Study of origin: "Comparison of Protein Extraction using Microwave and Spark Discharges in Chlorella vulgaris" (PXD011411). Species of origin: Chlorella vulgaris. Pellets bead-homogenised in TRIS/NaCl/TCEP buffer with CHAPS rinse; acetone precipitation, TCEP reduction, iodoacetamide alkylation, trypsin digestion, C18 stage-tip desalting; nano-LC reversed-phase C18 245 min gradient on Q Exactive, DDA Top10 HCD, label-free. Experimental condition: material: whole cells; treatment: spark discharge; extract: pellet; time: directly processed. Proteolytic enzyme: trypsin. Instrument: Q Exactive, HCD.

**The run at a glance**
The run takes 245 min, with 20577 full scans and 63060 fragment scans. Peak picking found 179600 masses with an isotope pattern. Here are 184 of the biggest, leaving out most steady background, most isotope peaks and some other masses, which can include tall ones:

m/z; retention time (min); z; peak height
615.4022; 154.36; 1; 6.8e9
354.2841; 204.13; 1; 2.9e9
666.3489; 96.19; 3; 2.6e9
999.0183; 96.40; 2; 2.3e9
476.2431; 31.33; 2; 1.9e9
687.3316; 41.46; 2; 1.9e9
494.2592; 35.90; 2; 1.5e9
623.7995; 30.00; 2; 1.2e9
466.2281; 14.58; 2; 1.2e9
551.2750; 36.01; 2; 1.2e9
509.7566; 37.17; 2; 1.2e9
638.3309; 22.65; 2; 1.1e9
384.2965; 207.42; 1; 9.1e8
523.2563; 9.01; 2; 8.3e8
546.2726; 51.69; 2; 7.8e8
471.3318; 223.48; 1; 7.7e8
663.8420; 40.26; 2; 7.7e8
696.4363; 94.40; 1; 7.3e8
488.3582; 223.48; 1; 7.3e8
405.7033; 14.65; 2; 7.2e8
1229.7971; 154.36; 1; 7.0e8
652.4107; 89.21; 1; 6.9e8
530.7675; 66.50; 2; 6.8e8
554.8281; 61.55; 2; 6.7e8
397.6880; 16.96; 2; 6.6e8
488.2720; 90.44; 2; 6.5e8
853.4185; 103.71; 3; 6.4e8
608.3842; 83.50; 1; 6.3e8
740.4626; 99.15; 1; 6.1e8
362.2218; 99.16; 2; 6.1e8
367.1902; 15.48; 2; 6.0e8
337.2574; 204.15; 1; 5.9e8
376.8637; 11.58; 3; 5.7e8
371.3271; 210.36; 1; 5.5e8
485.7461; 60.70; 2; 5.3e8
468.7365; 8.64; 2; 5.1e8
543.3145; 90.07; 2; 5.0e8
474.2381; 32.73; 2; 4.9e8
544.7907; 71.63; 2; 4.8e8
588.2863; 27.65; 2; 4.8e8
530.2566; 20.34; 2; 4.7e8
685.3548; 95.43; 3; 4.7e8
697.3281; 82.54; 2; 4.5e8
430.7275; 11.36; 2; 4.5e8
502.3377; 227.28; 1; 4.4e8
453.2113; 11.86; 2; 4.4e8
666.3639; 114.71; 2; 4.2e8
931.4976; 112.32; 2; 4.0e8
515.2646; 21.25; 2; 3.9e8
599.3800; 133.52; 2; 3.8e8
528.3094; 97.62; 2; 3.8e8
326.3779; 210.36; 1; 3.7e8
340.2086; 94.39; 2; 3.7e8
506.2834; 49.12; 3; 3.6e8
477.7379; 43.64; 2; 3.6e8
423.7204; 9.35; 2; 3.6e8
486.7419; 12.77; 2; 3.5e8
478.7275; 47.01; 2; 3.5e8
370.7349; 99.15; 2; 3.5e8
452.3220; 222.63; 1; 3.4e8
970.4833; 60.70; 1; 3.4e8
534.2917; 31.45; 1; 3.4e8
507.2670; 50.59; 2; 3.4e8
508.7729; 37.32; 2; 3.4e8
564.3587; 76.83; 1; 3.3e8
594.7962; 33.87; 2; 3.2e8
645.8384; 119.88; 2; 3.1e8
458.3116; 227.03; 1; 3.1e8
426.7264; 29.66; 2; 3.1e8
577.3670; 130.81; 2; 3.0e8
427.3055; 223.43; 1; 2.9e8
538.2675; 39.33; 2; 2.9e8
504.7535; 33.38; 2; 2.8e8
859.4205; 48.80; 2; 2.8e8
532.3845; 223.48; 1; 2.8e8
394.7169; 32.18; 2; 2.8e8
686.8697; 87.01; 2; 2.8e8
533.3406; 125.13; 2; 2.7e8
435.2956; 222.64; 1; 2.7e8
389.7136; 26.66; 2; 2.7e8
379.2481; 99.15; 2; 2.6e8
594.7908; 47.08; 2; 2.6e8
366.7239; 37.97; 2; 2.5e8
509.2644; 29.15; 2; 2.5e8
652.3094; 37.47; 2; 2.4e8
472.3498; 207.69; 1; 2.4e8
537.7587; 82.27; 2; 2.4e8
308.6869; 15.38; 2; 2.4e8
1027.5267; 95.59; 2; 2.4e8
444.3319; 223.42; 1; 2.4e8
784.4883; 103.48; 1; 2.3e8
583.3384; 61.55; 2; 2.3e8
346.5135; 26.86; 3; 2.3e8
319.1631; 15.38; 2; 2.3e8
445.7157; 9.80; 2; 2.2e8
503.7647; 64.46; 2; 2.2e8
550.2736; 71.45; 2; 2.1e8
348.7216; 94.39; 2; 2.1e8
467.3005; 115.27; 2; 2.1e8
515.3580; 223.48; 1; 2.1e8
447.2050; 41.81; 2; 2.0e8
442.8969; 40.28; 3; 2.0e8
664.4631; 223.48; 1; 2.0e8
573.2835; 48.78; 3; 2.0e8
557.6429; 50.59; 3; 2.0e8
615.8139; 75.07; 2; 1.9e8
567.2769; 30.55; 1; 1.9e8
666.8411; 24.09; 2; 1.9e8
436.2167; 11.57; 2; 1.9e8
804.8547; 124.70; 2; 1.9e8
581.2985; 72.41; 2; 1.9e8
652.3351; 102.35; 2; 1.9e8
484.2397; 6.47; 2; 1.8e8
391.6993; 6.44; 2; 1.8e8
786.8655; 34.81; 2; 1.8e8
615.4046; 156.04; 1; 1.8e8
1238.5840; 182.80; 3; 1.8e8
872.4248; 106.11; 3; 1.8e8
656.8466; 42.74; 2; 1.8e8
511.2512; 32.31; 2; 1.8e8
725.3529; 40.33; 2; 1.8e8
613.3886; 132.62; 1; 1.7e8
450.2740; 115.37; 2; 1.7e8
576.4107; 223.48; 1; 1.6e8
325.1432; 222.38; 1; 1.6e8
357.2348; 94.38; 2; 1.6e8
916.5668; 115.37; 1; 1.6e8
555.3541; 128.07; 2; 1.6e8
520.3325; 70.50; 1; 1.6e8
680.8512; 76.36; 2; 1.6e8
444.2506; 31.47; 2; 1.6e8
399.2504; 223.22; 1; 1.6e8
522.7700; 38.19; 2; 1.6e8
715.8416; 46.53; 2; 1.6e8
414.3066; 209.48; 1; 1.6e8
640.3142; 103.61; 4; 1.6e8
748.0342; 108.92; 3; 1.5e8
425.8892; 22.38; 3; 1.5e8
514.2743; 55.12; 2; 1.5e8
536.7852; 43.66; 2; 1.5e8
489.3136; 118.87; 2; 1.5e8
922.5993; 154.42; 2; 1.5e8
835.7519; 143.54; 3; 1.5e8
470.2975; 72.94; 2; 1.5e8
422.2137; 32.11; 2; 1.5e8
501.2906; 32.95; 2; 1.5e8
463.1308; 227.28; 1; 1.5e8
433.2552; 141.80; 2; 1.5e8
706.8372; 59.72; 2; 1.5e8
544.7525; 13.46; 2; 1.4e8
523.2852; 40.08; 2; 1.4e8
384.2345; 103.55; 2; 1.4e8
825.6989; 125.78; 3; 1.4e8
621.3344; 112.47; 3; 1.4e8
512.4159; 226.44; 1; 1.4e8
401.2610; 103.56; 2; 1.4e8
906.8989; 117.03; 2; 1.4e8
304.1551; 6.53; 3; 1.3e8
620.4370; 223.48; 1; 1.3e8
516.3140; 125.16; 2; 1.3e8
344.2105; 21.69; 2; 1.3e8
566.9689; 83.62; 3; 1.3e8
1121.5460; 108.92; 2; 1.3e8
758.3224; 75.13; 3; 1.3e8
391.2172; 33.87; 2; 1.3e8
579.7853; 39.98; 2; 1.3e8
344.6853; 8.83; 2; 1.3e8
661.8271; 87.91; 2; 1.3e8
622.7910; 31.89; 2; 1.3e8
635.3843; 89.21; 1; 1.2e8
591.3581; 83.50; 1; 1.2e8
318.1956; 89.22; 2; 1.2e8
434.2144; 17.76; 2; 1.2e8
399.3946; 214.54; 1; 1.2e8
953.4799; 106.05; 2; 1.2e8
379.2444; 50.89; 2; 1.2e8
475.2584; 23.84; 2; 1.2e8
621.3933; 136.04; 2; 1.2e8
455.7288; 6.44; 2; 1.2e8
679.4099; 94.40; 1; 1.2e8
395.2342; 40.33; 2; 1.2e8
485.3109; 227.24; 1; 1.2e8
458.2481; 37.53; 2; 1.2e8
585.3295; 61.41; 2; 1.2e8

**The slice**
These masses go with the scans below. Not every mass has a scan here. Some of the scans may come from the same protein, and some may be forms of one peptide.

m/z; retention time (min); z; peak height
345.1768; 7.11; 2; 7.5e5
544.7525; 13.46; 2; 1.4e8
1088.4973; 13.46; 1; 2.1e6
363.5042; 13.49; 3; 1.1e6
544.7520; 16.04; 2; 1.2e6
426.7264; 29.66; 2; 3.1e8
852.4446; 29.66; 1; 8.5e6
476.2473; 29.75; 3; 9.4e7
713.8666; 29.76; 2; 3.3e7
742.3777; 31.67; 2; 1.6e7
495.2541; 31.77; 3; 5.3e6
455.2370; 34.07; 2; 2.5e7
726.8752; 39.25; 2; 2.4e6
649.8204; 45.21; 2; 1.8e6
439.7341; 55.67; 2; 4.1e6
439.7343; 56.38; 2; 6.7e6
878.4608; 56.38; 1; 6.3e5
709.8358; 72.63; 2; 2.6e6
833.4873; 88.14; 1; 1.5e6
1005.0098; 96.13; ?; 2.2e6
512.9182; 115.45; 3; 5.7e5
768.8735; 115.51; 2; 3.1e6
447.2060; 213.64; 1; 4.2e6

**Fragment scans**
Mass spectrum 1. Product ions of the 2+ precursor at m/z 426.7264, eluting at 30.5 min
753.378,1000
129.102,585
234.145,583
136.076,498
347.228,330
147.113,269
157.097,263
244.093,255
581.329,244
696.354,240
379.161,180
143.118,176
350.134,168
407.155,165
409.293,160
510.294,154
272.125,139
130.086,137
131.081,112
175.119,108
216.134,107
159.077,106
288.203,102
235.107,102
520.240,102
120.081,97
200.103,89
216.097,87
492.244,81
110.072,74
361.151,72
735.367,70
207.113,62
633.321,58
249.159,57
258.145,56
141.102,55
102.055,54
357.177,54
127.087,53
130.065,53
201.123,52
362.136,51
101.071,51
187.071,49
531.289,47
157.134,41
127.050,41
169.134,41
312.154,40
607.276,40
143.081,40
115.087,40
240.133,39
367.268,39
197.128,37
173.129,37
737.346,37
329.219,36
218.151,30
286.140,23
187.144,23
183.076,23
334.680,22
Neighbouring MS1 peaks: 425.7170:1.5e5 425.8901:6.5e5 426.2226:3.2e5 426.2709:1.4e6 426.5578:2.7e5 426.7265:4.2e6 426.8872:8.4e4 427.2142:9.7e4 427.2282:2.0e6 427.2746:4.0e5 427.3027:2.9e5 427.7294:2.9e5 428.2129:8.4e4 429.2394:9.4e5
Annotated peaks:
ion	m/z
a2	129.102
y1-NH3	130.086
imm Y	136.076
y1	147.113
b2	157.097
int. DA-CO	159.077
int. LS-CO	173.129
int. DA	187.071
int. LS	201.123
int. AY-CO	207.113
y2-H2O	216.134
y2	234.145
int. AY	235.107
int. GDA	244.093
b3	272.125
y3-H2O	329.219
y3	347.228
int. DAY	350.134
int. GDAY	407.155
y4	510.294
y5	581.329
y6	696.354
y7-H2O	735.367
y7	753.378
Call: VGDAYLSK (firm)
From: Uncharacterized protein (D9Q98_002316, A0A9D4TW54)

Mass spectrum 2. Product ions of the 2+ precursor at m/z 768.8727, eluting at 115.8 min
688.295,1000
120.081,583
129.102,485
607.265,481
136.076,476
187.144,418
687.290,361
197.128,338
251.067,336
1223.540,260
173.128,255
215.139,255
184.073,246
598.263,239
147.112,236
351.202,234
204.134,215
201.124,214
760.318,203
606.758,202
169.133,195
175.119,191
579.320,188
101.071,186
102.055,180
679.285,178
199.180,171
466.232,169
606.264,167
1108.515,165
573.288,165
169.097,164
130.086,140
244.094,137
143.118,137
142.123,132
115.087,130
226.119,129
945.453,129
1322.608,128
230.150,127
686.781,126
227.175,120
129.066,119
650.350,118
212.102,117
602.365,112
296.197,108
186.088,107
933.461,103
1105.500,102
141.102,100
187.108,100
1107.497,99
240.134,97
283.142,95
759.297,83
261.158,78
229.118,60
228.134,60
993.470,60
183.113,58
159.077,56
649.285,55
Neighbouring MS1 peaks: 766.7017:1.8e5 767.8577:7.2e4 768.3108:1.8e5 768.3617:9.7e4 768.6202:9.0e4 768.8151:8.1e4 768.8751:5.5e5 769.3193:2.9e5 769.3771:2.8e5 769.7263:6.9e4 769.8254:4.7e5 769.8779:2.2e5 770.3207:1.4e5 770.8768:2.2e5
Annotated peaks:
ion	m/z
imm F	120.081
y1-H2O	129.102
y1-NH3	130.086
y1	147.112
y2-NH3	187.108
a2	187.144
b2-H2O	197.128
y2	204.134
b2	215.139
b3-H2O	296.197
y3	351.202
y4	466.232
y6	650.350
y10	1108.515
y11	1223.540
y12	1322.608
Call: LTVDDDDLALDFGK (firm)
From: Eukaryotic translation initiation factor 2 subunit beta (D9Q98_005208, A0A9D4YWN9)

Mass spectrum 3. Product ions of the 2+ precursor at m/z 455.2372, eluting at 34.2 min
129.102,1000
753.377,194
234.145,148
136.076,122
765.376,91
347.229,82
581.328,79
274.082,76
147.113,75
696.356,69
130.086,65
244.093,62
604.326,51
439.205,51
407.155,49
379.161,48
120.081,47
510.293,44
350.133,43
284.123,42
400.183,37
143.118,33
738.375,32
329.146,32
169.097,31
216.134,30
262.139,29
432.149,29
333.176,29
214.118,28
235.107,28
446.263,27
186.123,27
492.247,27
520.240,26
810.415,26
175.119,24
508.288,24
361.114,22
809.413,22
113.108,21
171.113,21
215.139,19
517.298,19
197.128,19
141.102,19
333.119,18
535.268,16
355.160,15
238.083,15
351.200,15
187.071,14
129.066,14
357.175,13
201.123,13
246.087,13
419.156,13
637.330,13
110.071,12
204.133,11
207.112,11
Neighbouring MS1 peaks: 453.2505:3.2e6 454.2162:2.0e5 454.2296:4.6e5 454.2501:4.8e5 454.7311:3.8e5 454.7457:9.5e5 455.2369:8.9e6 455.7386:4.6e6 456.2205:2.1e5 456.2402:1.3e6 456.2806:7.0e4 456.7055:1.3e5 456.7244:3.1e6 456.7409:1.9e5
Against scan 1, the neutral mass is about 57.02 Da heavier. Shared peaks include scan 1's y1, y2, y3, y4, y5, y6 and y7. Moved by the same mass: that scan's b2 to 214.118, b3 to 329.146.
Annotated peaks:
ion	m/z
a1	129.102
y1-NH3	130.086
imm Y	136.076
y1	147.113
a2	186.123
int. DA	187.071
int. LS	201.123
int. AY-CO	207.112
b2	214.118
y2-H2O	216.134
y2	234.145
int. AY	235.107
int. GDA	244.093
b3	329.146
y3	347.229
int. DAY	350.133
b4	400.183
int. GDAY	407.155
y4	510.293
y5	581.328
y6	696.356
y7	753.377
Call: (+57.02)-VGDAYLSK (fair)
From: Uncharacterized protein (D9Q98_002316, A0A9D4TW54), if the peptide is right

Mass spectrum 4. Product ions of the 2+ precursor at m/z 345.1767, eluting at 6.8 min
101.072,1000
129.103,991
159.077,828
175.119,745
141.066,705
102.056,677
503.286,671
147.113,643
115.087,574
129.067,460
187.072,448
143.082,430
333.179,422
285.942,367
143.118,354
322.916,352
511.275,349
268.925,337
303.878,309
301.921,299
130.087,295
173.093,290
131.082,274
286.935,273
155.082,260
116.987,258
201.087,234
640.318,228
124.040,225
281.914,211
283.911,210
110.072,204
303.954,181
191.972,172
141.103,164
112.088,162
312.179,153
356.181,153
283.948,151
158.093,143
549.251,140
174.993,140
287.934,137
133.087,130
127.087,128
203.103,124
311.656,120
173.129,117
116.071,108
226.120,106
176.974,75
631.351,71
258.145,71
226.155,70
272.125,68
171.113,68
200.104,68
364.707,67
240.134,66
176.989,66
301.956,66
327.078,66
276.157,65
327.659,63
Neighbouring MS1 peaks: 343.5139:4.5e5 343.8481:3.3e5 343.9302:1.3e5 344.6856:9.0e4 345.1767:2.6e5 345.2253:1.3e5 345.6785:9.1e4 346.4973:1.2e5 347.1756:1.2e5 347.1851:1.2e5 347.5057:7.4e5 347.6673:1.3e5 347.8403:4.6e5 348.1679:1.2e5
Annotated peaks:
ion	m/z
imm E	102.056
y1-H2O	129.103
y1-NH3	130.087
y1	147.113
a2	159.077
b2	187.072
y2-H2O	258.145
y2	276.157
y3	333.179
y5	503.286
Call: GEGIGEK (speculative)
From: Uncharacterized protein (D9Q98_002316, A0A9D4TW54), if the peptide is right

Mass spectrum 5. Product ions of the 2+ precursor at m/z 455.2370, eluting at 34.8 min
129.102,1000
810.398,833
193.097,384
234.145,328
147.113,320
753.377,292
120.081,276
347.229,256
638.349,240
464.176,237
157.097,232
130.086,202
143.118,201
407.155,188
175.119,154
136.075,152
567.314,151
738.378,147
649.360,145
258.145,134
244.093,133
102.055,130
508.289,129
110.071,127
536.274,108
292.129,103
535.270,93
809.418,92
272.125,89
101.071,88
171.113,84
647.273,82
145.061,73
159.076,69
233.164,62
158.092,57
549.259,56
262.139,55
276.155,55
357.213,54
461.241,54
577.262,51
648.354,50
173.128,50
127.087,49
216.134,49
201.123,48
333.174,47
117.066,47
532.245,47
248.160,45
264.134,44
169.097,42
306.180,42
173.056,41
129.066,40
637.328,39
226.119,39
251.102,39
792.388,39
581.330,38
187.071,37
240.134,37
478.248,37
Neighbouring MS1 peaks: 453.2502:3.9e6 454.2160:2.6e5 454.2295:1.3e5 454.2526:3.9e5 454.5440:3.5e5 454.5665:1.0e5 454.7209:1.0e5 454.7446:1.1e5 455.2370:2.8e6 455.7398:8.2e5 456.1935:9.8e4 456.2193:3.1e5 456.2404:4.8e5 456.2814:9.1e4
Annotated peaks: nothing assigned
Call: not identified

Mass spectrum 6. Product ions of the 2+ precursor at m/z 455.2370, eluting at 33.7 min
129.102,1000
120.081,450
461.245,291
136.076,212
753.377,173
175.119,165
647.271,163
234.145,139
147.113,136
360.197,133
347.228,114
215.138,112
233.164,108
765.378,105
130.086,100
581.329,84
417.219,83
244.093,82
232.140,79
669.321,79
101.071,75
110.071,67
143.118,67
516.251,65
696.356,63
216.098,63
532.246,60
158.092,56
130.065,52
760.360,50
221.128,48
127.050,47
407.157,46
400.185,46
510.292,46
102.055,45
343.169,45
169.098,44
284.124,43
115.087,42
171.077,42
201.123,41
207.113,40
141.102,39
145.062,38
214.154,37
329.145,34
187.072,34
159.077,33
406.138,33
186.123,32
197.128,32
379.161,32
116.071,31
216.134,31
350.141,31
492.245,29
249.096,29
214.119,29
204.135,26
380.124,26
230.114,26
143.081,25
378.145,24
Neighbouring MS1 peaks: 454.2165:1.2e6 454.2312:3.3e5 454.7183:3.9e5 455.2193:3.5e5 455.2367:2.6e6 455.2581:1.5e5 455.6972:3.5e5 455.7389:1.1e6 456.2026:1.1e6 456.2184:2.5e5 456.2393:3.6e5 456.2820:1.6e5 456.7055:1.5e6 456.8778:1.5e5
Against scan 1, the neutral mass is about 57.02 Da heavier. Recurring here: that scan's y1, y2, y3, y4, y5, y6 and y7. Moved by the same mass: scan 1's b2 to 214.119, b3 to 329.145.
Annotated peaks:
ion	m/z
a1	129.102
y1-NH3	130.086
imm Y	136.076
y1	147.113
a2	186.123
b2	214.119
y2-H2O	216.134
y2	234.145
int. GDA	244.093
b3	329.145
y3	347.228
b4	400.185
int. GDAY	407.157
y4	510.292
y5	581.329
y6	696.356
y7	753.377
Call: (+57.02)-VGDAYLSK (good)
From: Uncharacterized protein (D9Q98_002316, A0A9D4TW54)

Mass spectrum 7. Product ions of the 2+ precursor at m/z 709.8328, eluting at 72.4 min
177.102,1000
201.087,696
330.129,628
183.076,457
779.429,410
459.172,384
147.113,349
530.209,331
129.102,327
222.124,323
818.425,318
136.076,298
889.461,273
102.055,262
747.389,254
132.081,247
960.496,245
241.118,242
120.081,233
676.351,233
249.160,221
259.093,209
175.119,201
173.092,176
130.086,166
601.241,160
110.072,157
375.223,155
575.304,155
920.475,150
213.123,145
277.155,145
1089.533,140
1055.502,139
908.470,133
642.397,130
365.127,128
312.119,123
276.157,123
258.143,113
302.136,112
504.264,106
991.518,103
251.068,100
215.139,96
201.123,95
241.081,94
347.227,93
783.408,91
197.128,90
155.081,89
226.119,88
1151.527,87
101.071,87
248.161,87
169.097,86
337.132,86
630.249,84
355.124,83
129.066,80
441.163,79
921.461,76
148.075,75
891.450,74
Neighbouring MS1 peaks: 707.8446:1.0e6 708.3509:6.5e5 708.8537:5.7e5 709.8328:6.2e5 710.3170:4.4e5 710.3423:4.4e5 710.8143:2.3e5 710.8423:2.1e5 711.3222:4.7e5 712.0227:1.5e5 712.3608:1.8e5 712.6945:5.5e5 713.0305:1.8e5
Annotated peaks:
ion	m/z
a1	102.055
y1-H2O	129.102
y1-NH3	130.086
y1	147.113
a2	173.092
b2-H2O	183.076
b2	201.087
int. EE-H2O	241.081
y2-H2O	258.143
int. EE	259.093
y2	276.157
a3	302.136
b3-H2O	312.119
b3	330.129
y3	375.223
b4-H2O	441.163
b4	459.172
y4	504.264
b5	530.209
y5	575.304
b6	601.241
y6	676.351
y7	747.389
y8	818.425
y9	889.461
y10	960.496
y11	1089.533
Call: (+42.01)-SAEEAAAATAEVEK (firm)
From: Eukaryotic translation initiation factor 2 subunit beta (D9Q98_005208, A0A9D4YWN9)

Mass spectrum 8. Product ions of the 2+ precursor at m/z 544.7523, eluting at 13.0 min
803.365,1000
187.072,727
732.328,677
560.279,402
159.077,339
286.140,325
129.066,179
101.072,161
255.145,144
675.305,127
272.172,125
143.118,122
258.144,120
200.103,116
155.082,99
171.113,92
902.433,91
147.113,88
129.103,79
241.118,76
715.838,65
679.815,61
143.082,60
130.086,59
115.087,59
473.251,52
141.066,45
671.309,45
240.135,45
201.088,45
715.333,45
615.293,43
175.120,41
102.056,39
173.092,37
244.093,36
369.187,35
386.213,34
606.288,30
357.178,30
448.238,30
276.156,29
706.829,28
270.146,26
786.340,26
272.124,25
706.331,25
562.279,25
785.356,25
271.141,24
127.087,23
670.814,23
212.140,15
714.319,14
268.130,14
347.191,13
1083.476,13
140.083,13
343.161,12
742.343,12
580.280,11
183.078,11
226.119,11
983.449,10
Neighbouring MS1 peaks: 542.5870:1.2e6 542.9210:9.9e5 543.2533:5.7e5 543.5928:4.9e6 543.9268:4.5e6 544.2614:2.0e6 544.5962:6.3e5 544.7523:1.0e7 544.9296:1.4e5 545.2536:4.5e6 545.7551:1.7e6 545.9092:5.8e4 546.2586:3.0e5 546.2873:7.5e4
Annotated peaks:
ion	m/z
int. AG-CO	101.072
int. AG	129.066
int. AV-CO	143.118
a2	159.077
int. AV	171.113
y1	175.120
b2	187.072
int. AGD	244.093
y2-NH3	255.145
a3	258.144
b3-H2O	268.130
y2	272.172
b3	286.140
int. VAGD	343.161
b4	357.178
y3-NH3	369.187
y3	386.213
y4	473.251
y5	560.279
y6	675.305
y7-H2O	714.319
y7	732.328
y8-H2O	785.356
y8-NH3	786.340
y8	803.365
y9	902.433
Call: DAVAGDSSNPR (firm)
From: Uncharacterized protein (D9Q98_002316, A0A9D4TW54)

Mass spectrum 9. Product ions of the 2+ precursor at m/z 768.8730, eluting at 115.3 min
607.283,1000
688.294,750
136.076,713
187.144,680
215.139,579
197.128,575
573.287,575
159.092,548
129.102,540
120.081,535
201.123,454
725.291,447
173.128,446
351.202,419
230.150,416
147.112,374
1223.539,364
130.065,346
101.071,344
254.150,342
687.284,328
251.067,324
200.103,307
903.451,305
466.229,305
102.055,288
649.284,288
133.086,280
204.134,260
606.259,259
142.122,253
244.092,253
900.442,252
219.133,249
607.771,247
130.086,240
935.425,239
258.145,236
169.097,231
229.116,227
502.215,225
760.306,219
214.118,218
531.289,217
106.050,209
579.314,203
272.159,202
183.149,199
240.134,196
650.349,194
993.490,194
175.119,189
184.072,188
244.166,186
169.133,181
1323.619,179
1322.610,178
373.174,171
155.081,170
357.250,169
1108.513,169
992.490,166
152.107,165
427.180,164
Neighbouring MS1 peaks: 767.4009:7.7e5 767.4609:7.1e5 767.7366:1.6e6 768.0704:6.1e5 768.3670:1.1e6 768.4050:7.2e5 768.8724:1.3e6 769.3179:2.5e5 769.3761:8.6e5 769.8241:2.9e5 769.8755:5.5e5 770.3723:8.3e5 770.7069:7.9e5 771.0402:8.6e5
Same precursor as scan 2. The peaks in common include scan 2's y1, y2, y3, y4, y6, y10, y11 and y12.
Annotated peaks:
ion	m/z
imm F	120.081
y1-H2O	129.102
y1-NH3	130.086
y1	147.112
a2	187.144
b2-H2O	197.128
y2	204.134
b2	215.139
y3	351.202
y4	466.229
y5	579.314
y6	650.349
y9	993.490
y10	1108.513
y11	1223.539
y12	1322.610
y12 isotope	1323.619
Call: LTVDDDDLALDFGK (firm)
From: Eukaryotic translation initiation factor 2 subunit beta (D9Q98_005208, A0A9D4YWN9)

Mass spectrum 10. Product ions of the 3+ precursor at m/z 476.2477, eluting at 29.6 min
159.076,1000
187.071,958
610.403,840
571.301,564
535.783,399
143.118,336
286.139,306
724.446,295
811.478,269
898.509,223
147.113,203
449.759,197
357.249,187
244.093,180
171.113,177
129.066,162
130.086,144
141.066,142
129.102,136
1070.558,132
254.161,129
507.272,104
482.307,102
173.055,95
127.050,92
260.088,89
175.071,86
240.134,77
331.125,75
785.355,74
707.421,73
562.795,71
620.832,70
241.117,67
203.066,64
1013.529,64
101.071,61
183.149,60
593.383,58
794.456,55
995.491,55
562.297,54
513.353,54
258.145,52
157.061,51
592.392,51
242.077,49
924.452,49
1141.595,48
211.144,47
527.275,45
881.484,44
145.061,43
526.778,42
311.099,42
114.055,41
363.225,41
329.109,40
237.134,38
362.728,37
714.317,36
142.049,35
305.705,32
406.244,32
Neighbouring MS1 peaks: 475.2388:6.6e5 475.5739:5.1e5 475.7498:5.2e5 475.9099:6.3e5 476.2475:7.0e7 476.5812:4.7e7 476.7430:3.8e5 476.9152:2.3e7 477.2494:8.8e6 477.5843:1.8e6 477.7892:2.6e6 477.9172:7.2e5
Against scan 8, this peptide measures about 338.23 Da heavier. Recurring here: scan 8's b2 and b3. Shifted by that mass: that scan's y1 to 513.353 (y4 here), y2 to 610.403 (y5 here), y3 to 724.446 (y6 here), y4 to 811.478 (y7 here), y5 to 898.509 (y8 here).
Annotated peaks:
ion	m/z
int. AG-CO	101.071
int. AG	129.066
y1-H2O	129.102
y1-NH3	130.086
int. AV-CO	143.118
int. GD-CO	145.061
y1	147.113
int. SS-H2O	157.061
a2	159.076
int. AV	171.113
int. GD	173.055
int. SS	175.071
int. PL-CO	183.149
b2	187.071
int. DS	203.066
int. PL	211.144
int. GDS-H2O	242.077
int. AGD	244.093
int. PR	254.161
a3	258.145
int. GDS	260.088
b3	286.139
y5^2	305.705
int. AGDS	331.125
y3	357.249
y6^2	362.728
y7^2	406.244
y8^2	449.759
y9^2	507.272
y4	513.353
y10-H2O^2	526.778
y10-NH3^2	527.275
y10^2	535.783
y11-H2O^2	562.297
y11-H2O^2 isotope	562.795
y11^2	571.301
y5	610.403
y12^2	620.832
y6-NH3	707.421
y6	724.446
y7-NH3	794.456
y7	811.478
y8-NH3	881.484
y8	898.509
y9	1013.529
y10	1070.558
y11	1141.595
Call: DAVAGDSSNPRPLK (firm)
From: Uncharacterized protein (D9Q98_002316, A0A9D4TW54)

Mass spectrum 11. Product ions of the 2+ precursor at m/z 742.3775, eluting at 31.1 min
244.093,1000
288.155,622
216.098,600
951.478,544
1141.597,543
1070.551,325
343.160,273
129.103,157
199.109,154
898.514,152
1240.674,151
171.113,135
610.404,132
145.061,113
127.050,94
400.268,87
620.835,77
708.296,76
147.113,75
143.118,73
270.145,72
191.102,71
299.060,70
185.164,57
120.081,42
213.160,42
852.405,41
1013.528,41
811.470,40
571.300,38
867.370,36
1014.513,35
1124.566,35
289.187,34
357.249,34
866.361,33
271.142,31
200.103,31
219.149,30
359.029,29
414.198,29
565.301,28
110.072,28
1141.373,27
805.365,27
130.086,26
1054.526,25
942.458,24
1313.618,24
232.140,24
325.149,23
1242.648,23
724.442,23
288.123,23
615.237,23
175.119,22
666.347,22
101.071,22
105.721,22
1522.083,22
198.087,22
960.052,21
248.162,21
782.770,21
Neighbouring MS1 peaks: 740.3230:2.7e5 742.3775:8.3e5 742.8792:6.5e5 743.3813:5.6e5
Annotated peaks:
ion	m/z
y1-H2O	129.103
y1-NH3	130.086
int. AV-CO	143.118
a1	145.061
y1	147.113
int. AV	171.113
a2	216.098
b2	244.093
b3-H2O	325.149
b3	343.160
y3	357.249
b4	414.198
y11^2	571.300
y5	610.404
y12^2	620.835
y6	724.442
y7	811.470
y8	898.514
y9	1013.528
y10	1070.551
y11-NH3	1124.566
y11	1141.597
y12	1240.674
Call: (+57.02)-DAVAGDSSNPRPLK (tentative); alternatively D(+57.02)AVAGDSSNPRPLK (speculative)
From: Uncharacterized protein (D9Q98_002316, A0A9D4TW54), if the peptide is right

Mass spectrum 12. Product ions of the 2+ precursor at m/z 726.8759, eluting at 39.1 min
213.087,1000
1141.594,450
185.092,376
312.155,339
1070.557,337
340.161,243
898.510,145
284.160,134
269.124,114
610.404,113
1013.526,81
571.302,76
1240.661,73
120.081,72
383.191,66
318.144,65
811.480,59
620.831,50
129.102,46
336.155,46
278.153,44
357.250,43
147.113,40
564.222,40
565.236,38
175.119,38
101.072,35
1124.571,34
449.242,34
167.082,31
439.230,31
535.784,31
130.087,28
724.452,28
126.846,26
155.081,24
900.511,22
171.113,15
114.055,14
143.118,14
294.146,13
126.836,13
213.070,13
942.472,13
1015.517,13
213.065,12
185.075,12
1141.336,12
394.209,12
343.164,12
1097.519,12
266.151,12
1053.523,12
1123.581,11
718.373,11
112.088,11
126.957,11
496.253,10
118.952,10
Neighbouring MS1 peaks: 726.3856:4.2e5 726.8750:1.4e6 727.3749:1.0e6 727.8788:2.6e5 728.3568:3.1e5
Against scan 10, the neutral mass is about 26.02 Da heavier. Recurring here: scan 10's y7, y8, y9, y10, y10^2, y11, y11^2 and y12^2. Shifted by that mass: scan 10's b2 to 213.087, b3 to 312.155.
Annotated peaks:
ion	m/z
imm R-NH3	112.088
a1	114.055
y1-H2O	129.102
y1-NH3	130.087
int. AV-CO	143.118
y1	147.113
int. AV	171.113
a2	185.092
b2	213.087
a3	284.160
b3-H2O	294.146
b3	312.155
y3	357.250
b4	383.191
y10^2	535.784
y11^2	571.302
y5	610.404
y12^2	620.831
y6	724.452
y7	811.480
y8	898.510
y9	1013.526
y10-NH3	1053.523
y10	1070.557
y11-H2O	1123.581
y11-NH3	1124.571
y11	1141.594
y12	1240.661
Call: (+26.02)-DAVAGDSSNPRPLK (fair)
From: Uncharacterized protein (D9Q98_002316, A0A9D4TW54), if the peptide is right

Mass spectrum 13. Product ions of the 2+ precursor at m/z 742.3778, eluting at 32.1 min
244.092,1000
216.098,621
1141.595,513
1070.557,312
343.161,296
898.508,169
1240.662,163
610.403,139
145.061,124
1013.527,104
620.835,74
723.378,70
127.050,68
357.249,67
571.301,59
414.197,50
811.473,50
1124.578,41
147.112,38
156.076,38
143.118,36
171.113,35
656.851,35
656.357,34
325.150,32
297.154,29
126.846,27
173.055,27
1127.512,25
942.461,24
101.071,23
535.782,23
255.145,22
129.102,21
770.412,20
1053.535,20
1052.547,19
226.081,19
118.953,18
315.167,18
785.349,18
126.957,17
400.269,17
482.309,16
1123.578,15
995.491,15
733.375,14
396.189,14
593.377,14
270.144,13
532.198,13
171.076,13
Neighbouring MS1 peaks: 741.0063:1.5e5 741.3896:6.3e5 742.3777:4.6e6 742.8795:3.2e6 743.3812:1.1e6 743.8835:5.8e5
Relative to scan 10, this peptide measures about 57.02 Da heavier. The peaks in common include that scan's y7, y8, y9, y10, y10^2, y11, y11^2 and y12^2. Shifted by that mass: scan 10's b2 to 244.092, b3 to 343.161.
Annotated peaks:
ion	m/z
y1-H2O	129.102
int. AV-CO	143.118
a1	145.061
y1	147.112
int. AV	171.113
b1	173.055
a2	216.098
b2-H2O	226.081
b2	244.092
a3	315.167
b3-H2O	325.150
b3	343.161
y3	357.249
b4-H2O	396.189
b4	414.197
y10^2	535.782
y11^2	571.301
y5-NH3	593.377
y5	610.403
y12^2	620.835
y13^2	656.357
p-H2O^2	733.375
y7	811.473
y8	898.508
y9	1013.527
y10-H2O	1052.547
y10-NH3	1053.535
y10	1070.557
y11-H2O	1123.578
y11-NH3	1124.578
b11	1127.512
y11	1141.595
y12	1240.662
Call: (+57.02)-DAVAGDSSNPRPLK (fair); alternatively D(+57.02)AVAGDSSNPRPLK (speculative)
From: Uncharacterized protein (D9Q98_002316, A0A9D4TW54)

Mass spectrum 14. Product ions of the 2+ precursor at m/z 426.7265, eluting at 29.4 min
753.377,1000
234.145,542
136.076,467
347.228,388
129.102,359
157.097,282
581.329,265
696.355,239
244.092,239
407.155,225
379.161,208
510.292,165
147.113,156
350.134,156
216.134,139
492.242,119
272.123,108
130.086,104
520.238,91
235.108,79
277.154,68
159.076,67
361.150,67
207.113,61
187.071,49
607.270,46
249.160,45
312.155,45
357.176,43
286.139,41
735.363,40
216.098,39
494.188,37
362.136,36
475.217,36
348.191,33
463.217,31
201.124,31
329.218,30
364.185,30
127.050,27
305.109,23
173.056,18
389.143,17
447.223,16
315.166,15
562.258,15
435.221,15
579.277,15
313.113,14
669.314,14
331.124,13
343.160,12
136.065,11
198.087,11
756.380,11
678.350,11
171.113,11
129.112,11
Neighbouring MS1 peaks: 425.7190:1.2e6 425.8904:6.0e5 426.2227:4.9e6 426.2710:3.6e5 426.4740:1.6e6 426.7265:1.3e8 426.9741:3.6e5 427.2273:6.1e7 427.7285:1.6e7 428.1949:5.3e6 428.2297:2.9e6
The same precursor as scan 1. The peaks in common include scan 1's b3, y1, y2, y3, y4, y5, y6 and y7.
Annotated peaks:
ion	m/z
a2	129.102
y1-NH3	130.086
imm Y	136.076
y1	147.113
b2	157.097
int. DA-CO	159.076
int. GD	173.056
int. DA	187.071
int. LS	201.124
int. AY-CO	207.113
y2-H2O	216.134
y2	234.145
int. AY	235.108
int. GDA	244.092
int. YL-CO	249.160
b3	272.123
int. YL	277.154
a4	315.166
y3-H2O	329.218
b4	343.160
y3	347.228
int. AYL	348.191
int. DAY	350.134
int. YLS	364.185
int. GDAY	407.155
int. AYLS	435.221
int. DAYL	463.217
y4	510.292
y5	581.329
y6-H2O	678.350
y6	696.355
y7-H2O	735.363
y7	753.377
Call: VGDAYLSK (firm)
From: Uncharacterized protein (D9Q98_002316, A0A9D4TW54)

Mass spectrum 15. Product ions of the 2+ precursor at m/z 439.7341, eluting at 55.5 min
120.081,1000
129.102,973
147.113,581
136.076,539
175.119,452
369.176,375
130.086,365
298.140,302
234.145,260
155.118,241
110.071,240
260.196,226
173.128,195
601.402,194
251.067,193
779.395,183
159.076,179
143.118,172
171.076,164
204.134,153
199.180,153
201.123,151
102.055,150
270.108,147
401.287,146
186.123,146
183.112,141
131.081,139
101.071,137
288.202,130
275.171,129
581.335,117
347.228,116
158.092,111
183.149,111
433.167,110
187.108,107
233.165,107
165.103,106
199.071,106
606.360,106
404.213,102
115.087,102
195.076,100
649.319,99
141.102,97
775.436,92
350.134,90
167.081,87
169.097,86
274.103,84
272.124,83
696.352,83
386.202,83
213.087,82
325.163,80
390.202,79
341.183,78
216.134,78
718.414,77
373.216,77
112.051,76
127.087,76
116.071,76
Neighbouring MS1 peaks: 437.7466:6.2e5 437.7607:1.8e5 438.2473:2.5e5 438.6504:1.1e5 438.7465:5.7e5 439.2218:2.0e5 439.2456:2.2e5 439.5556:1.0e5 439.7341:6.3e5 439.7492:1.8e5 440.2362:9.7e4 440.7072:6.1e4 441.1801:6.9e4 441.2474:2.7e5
Annotated peaks: nothing assigned
Call: no confident match

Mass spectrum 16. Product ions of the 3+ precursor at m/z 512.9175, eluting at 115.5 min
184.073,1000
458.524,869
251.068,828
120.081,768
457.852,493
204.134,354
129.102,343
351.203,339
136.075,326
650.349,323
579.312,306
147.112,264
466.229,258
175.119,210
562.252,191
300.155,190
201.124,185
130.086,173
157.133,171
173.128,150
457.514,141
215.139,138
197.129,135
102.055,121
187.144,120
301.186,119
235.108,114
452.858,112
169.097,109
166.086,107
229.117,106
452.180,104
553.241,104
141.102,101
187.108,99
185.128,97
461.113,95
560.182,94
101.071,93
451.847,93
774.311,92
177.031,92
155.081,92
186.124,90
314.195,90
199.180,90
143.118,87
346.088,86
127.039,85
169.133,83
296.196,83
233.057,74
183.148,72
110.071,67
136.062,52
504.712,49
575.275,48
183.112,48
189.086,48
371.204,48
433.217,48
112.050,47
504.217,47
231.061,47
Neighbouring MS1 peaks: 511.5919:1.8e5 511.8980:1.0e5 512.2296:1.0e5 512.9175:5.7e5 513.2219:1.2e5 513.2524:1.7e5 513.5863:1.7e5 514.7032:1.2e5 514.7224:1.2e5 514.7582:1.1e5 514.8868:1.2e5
Same neutral mass as scan 2, at another charge and at about the same time. Shared peaks include scan 2's b2, y1, y2, y3, y4 and y6.
Annotated peaks:
ion	m/z
imm F	120.081
y1-H2O	129.102
y1-NH3	130.086
y1	147.112
y2-H2O	186.124
y2-NH3	187.108
a2	187.144
b2-H2O	197.129
y2	204.134
b2	215.139
b3-H2O	296.196
int. DLA	300.155
int. DDD	346.088
y3	351.203
int. DDDD	461.113
y4	466.229
y5	579.312
y6	650.349
b7	774.311
Call: LTVDDDDLALDFGK (firm)
From: Eukaryotic translation initiation factor 2 subunit beta (D9Q98_005208, A0A9D4YWN9)

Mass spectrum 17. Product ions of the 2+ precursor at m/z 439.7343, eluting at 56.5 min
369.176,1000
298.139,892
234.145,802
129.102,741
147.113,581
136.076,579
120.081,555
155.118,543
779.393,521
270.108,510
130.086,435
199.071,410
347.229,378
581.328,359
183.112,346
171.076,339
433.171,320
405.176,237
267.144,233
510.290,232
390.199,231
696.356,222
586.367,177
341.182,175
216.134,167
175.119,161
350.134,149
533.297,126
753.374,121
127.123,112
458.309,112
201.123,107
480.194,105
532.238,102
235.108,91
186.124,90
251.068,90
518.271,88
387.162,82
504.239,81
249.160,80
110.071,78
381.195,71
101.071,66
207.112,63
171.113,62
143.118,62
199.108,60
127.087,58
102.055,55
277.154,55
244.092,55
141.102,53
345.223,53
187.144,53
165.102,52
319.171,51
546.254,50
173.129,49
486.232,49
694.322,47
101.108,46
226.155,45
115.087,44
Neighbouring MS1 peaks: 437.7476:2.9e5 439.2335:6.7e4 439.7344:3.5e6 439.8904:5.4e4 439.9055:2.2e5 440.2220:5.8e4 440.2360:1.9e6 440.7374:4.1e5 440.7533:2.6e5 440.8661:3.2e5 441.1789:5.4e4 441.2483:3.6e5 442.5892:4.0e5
Relative to scan 14, this peptide measures about 26.02 Da heavier. Shared peaks include that scan's y1, y2, y3, y4, y5, y6 and y7. Moved by the same mass: scan 14's b2 to 183.112, b3 to 298.139, b4 to 369.176.
Annotated peaks:
ion	m/z
imm K	101.108
y1-H2O	129.102
y1-NH3	130.086
imm Y	136.076
y1	147.113
a2	155.118
b2-H2O	165.102
int. LS-CO	173.129
b2	183.112
int. LS	201.123
int. AY-CO	207.112
y2-H2O	216.134
y2	234.145
int. AY	235.108
int. GDA	244.092
int. YL-CO	249.160
int. YL	277.154
b3	298.139
a4	341.182
y3	347.229
int. DAY	350.134
b4	369.176
y4	510.290
b5	532.238
y5	581.328
y6	696.356
y7	753.374
Call: (+26.02)-VGDAYLSK (good)
From: Uncharacterized protein (D9Q98_002316, A0A9D4TW54)

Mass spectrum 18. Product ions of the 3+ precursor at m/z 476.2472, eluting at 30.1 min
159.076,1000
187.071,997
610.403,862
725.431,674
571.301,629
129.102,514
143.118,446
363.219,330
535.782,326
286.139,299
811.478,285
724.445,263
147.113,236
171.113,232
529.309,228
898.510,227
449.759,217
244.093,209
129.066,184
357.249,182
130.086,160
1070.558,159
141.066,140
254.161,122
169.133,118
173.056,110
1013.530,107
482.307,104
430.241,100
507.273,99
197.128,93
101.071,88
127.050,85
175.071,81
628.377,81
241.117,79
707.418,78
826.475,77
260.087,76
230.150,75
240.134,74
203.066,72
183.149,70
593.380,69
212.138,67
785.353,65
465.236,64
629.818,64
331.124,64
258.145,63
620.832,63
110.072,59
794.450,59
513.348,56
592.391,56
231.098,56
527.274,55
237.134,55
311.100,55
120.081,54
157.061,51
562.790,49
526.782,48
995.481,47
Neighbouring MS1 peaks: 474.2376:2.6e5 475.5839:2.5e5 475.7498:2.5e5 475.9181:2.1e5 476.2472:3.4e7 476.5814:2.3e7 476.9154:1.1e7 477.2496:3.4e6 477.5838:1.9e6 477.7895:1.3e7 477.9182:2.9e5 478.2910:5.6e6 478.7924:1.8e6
The same precursor as scan 10. The peaks in common include scan 10's y8, y8^2, y9, y9^2, y10, y10^2, y11^2 and y12^2.
Annotated peaks:
ion	m/z
int. AG-CO	101.071
int. AG	129.066
y1-H2O	129.102
y1-NH3	130.086
int. AV-CO	143.118
y1	147.113
int. SS-H2O	157.061
a2	159.076
int. AV	171.113
int. GD	173.056
int. SS	175.071
b2	187.071
int. DS	203.066
int. AGD	244.093
int. PR	254.161
a3	258.145
int. GDS	260.087
b3	286.139
int. AGDS	331.124
y3	357.249
y8^2	449.759
y9^2	507.273
y4	513.348
y10-H2O^2	526.782
y10-NH3^2	527.274
y10^2	535.782
y11-NH3^2	562.790
y11^2	571.301
y5-NH3	593.380
y5	610.403
y12^2	620.832
y6-NH3	707.418
y6	724.445
y7-NH3	794.450
y7	811.478
y8	898.510
y9	1013.530
y10	1070.558
Call: DAVAGDSSNPRPLK (firm)
From: Uncharacterized protein (D9Q98_002316, A0A9D4TW54)

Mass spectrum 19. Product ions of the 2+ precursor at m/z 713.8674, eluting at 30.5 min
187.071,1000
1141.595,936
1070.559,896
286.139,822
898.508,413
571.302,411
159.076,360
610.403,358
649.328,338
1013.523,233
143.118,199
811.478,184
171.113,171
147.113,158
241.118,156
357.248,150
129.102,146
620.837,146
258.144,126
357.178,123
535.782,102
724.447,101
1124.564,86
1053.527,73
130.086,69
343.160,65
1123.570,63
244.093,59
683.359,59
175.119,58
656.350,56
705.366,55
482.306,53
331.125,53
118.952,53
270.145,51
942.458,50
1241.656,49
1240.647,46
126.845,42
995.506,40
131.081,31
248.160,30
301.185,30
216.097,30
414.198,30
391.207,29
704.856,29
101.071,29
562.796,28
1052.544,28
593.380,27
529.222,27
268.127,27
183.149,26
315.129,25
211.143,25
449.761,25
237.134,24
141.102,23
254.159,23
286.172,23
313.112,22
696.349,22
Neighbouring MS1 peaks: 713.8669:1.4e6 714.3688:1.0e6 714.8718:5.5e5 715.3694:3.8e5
The same neutral mass as scan 18, in a different charge state and at about the same time. Recurring here: that scan's y6, y7, y8, y8^2, y10, y10^2, y11^2 and y12^2.
Annotated peaks:
ion	m/z
y1-H2O	129.102
y1-NH3	130.086
int. AV-CO	143.118
y1	147.113
a2	159.076
int. AV	171.113
int. PL-CO	183.149
b2	187.071
int. PL	211.143
int. AGD	244.093
int. PR	254.159
a3	258.144
b3-H2O	268.127
b3	286.139
int. AGDS	331.125
int. VAGD	343.160
b4	357.178
y3	357.248
b5	414.198
y8^2	449.761
b6	529.222
y10^2	535.782
y11^2	571.302
y5-NH3	593.380
y5	610.403
y12^2	620.837
y13^2	656.350
p-H2O^2	704.856
y6	724.447
y7	811.478
y8	898.508
y10-H2O	1052.544
y10-NH3	1053.527
y10	1070.559
y11-NH3	1124.564
y11	1141.595
Call: DAVAGDSSNPRPLK (firm)
From: Uncharacterized protein (D9Q98_002316, A0A9D4TW54)

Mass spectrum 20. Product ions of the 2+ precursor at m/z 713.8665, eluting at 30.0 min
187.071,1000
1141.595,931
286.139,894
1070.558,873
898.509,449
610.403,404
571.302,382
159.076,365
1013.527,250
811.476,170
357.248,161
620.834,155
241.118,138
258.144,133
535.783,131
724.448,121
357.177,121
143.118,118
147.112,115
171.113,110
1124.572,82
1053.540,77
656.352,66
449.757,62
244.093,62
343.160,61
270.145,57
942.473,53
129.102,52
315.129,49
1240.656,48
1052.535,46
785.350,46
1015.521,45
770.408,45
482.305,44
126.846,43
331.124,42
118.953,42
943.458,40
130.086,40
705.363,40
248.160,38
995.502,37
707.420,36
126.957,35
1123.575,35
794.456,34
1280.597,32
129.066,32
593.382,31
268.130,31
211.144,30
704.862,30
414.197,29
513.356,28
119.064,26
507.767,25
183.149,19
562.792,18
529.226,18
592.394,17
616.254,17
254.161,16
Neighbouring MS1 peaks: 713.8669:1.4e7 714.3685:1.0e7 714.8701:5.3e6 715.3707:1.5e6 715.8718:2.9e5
Same neutral mass as scan 18, in a different charge state and at about the same time. Shared peaks include scan 18's y7, y8, y8^2, y9, y10, y10^2, y11^2 and y12^2.
Annotated peaks:
ion	m/z
int. AG	129.066
y1-H2O	129.102
y1-NH3	130.086
int. AV-CO	143.118
y1	147.112
a2	159.076
int. AV	171.113
int. PL-CO	183.149
b2	187.071
int. PL	211.144
int. AGD	244.093
int. PR	254.161
a3	258.144
b3-H2O	268.130
b3	286.139
int. AGDS	331.124
int. VAGD	343.160
b4	357.177
y3	357.248
b5	414.197
y8^2	449.757
y4	513.356
b6	529.226
y10^2	535.783
y11-NH3^2	562.792
y11^2	571.302
y5-NH3	593.382
y5	610.403
b7	616.254
y12^2	620.834
y13^2	656.352
p-H2O^2	704.862
p-H2O^2 isotope	705.363
y6-NH3	707.420
y6	724.448
y7-NH3	794.456
y7	811.476
y8	898.509
y9	1013.527
y10-H2O	1052.535
y10-NH3	1053.540
y10	1070.558
y11-H2O	1123.575
y11-NH3	1124.572
y11	1141.595
y12	1240.656
Call: DAVAGDSSNPRPLK (firm)
From: Uncharacterized protein (D9Q98_002316, A0A9D4TW54)

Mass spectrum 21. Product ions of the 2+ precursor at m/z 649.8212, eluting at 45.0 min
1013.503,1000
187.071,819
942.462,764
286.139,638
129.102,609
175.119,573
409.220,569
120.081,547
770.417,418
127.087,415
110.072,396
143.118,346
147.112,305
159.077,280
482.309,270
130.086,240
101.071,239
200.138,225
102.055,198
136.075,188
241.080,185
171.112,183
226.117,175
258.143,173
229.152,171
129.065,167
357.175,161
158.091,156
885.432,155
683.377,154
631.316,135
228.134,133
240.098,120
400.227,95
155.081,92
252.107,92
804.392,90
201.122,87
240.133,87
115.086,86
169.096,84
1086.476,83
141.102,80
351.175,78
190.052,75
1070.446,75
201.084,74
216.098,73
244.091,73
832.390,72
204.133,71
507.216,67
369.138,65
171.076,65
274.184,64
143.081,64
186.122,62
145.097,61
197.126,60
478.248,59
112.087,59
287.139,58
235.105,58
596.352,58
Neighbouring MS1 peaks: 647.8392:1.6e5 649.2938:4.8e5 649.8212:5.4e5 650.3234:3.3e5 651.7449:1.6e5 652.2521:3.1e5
Compared with scan 20, the neutral mass is about 128.09 Da lighter. Shared peaks include scan 20's b2, b3 and b4. Moved by the same mass: that scan's y3 to 229.152 (y2 here), y5 to 482.309 (y4 here), y6 to 596.352 (y5 here), y7 to 683.377 (y6 here), y8 to 770.417 (y7 here).
Annotated peaks:
ion	m/z
imm R-NH3	112.087
a2	159.077
b2	187.071
int. VAG	228.134
y2	229.152
int. AGD	244.091
a3	258.143
b3	286.139
b4	357.175
y4	482.309
y5	596.352
y6	683.377
y7	770.417
y8	885.432
y9	942.462
y10	1013.503
Call: DAVAGDSSNPRPL (firm)
From: Uncharacterized protein (D9Q98_002316, A0A9D4TW54)

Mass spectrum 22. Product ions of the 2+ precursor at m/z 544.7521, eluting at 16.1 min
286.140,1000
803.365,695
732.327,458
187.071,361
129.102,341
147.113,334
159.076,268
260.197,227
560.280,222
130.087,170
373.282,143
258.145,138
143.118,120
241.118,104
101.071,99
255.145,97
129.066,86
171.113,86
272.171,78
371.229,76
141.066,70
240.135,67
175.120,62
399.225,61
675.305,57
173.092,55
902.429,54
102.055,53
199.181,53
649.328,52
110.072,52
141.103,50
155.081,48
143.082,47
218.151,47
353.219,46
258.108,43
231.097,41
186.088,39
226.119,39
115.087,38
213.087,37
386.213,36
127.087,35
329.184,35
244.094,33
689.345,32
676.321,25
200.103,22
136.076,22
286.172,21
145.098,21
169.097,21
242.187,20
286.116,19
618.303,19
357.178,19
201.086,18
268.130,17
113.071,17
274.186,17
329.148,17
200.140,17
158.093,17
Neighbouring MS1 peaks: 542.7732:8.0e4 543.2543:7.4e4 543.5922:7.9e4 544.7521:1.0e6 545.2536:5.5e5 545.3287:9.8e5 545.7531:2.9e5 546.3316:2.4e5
The same precursor as scan 8, but 3 min later. Shared peaks include scan 8's y1, y2, y3, y5, y6, y7, y8 and y9.
Annotated peaks:
ion	m/z
int. AG-CO	101.071
int. AG	129.066
int. AV-CO	143.118
y1-NH3	158.093
a2	159.076
int. AV	171.113
y1	175.120
b2	187.071
int. AGD	244.094
y2-NH3	255.145
a3	258.145
b3-H2O	268.130
y2	272.171
b3	286.140
y6-H2O^2	329.148
a4	329.184
b4	357.178
y3	386.213
y5	560.280
y6	675.305
y7	732.327
y8	803.365
y9	902.429
Call: DAVAGDSSNPR (firm)
From: Uncharacterized protein (D9Q98_002316, A0A9D4TW54)

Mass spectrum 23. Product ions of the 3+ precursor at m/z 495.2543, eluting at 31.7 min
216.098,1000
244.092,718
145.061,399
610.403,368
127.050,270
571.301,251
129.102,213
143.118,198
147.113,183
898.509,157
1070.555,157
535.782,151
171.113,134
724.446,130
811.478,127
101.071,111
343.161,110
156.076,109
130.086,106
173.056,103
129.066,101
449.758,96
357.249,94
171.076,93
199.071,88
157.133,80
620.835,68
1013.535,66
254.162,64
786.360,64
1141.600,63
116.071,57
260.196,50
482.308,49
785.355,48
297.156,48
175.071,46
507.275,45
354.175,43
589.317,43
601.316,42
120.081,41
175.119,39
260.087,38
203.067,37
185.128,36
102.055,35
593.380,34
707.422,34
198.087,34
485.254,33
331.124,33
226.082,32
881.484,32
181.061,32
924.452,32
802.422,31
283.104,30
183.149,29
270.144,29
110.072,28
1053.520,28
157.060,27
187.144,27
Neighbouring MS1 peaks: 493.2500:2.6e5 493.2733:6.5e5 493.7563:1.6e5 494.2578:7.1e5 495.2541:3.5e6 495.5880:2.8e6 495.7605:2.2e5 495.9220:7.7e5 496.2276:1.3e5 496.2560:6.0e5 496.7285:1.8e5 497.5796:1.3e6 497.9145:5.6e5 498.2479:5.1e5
Against scan 10, this peptide measures about 57.02 Da heavier. Recurring here: that scan's y8^2, y9, y9^2, y10, y10^2, y11, y11^2 and y12^2. Shifted by that mass: scan 10's b2 to 244.092, b3 to 343.161.
Annotated peaks:
ion	m/z
int. AG-CO	101.071
int. AG	129.066
y1-H2O	129.102
y1-NH3	130.086
int. AV-CO	143.118
a1	145.061
y1	147.113
int. SS-H2O	157.060
int. AV	171.113
b1	173.056
int. SS	175.071
int. DS	203.067
a2	216.098
b2-H2O	226.082
b2	244.092
int. PR	254.162
int. GDS	260.087
y2	260.196
int. AGDS	331.124
b3	343.161
y3	357.249
y8^2	449.758
y9^2	507.275
y10^2	535.782
y11^2	571.301
y5-NH3	593.380
y5	610.403
y12^2	620.835
y6-NH3	707.422
y6	724.446
y7	811.478
y8-NH3	881.484
y8	898.509
y9	1013.535
y10	1070.555
y11	1141.600
Call: (+57.02)-DAVAGDSSNPRPLK (good)
From: Uncharacterized protein (D9Q98_002316, A0A9D4TW54)

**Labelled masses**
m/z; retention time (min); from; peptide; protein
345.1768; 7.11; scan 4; GEGIGEK (only a guess); Uncharacterized protein (A0A9D4TW54), if the peptide is right
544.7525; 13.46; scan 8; DAVAGDSSNPR; Uncharacterized protein (A0A9D4TW54)
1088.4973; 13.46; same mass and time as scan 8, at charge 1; DAVAGDSSNPR; Uncharacterized protein (A0A9D4TW54)
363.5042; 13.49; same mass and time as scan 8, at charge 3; DAVAGDSSNPR; Uncharacterized protein (A0A9D4TW54)
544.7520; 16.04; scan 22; DAVAGDSSNPR; Uncharacterized protein (A0A9D4TW54)
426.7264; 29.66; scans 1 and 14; VGDAYLSK; Uncharacterized protein (A0A9D4TW54)
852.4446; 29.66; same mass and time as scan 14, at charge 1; VGDAYLSK; Uncharacterized protein (A0A9D4TW54)
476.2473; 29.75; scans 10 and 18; DAVAGDSSNPRPLK; Uncharacterized protein (A0A9D4TW54)
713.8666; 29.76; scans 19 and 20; DAVAGDSSNPRPLK; Uncharacterized protein (A0A9D4TW54)
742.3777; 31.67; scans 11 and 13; (+57.02)-DAVAGDSSNPRPLK (site uncertain); Uncharacterized protein (A0A9D4TW54)
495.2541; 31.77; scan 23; (+57.02)-DAVAGDSSNPRPLK; Uncharacterized protein (A0A9D4TW54)
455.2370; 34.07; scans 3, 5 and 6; (+57.02)-VGDAYLSK; Uncharacterized protein (A0A9D4TW54)
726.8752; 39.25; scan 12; (+26.02)-DAVAGDSSNPRPLK (uncertain); Uncharacterized protein (A0A9D4TW54), if the peptide is right
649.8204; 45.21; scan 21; DAVAGDSSNPRPL; Uncharacterized protein (A0A9D4TW54)
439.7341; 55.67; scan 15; unlabelled; -
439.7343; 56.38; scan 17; (+26.02)-VGDAYLSK; Uncharacterized protein (A0A9D4TW54)
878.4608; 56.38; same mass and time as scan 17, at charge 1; (+26.02)-VGDAYLSK; Uncharacterized protein (A0A9D4TW54)
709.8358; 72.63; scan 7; (+42.01)-SAEEAAAATAEVEK; Eukaryotic translation initiation factor 2 subunit beta (A0A9D4YWN9)
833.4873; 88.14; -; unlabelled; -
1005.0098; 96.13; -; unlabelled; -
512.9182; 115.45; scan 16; LTVDDDDLALDFGK; Eukaryotic translation initiation factor 2 subunit beta (A0A9D4YWN9)
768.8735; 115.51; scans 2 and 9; LTVDDDDLALDFGK; Eukaryotic translation initiation factor 2 subunit beta (A0A9D4YWN9)
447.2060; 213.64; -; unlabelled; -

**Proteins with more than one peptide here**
- Scans 1, 6, 8, 10, 13, 14, 17, 18, 19, 20, 21, 22 and 23: 4 peptides of Uncharacterized protein (D9Q98_002316, A0A9D4TW54). These scans cover residues 46-59 and 72-79 of its 101 residues. Scans 3, 4, 11 and 12 may belong here too.
- Scans 2, 7, 9 and 16: 2 peptides of Eukaryotic translation initiation factor 2 subunit beta (D9Q98_005208, A0A9D4YWN9). These scans cover residues 2-29 of its 276 residues.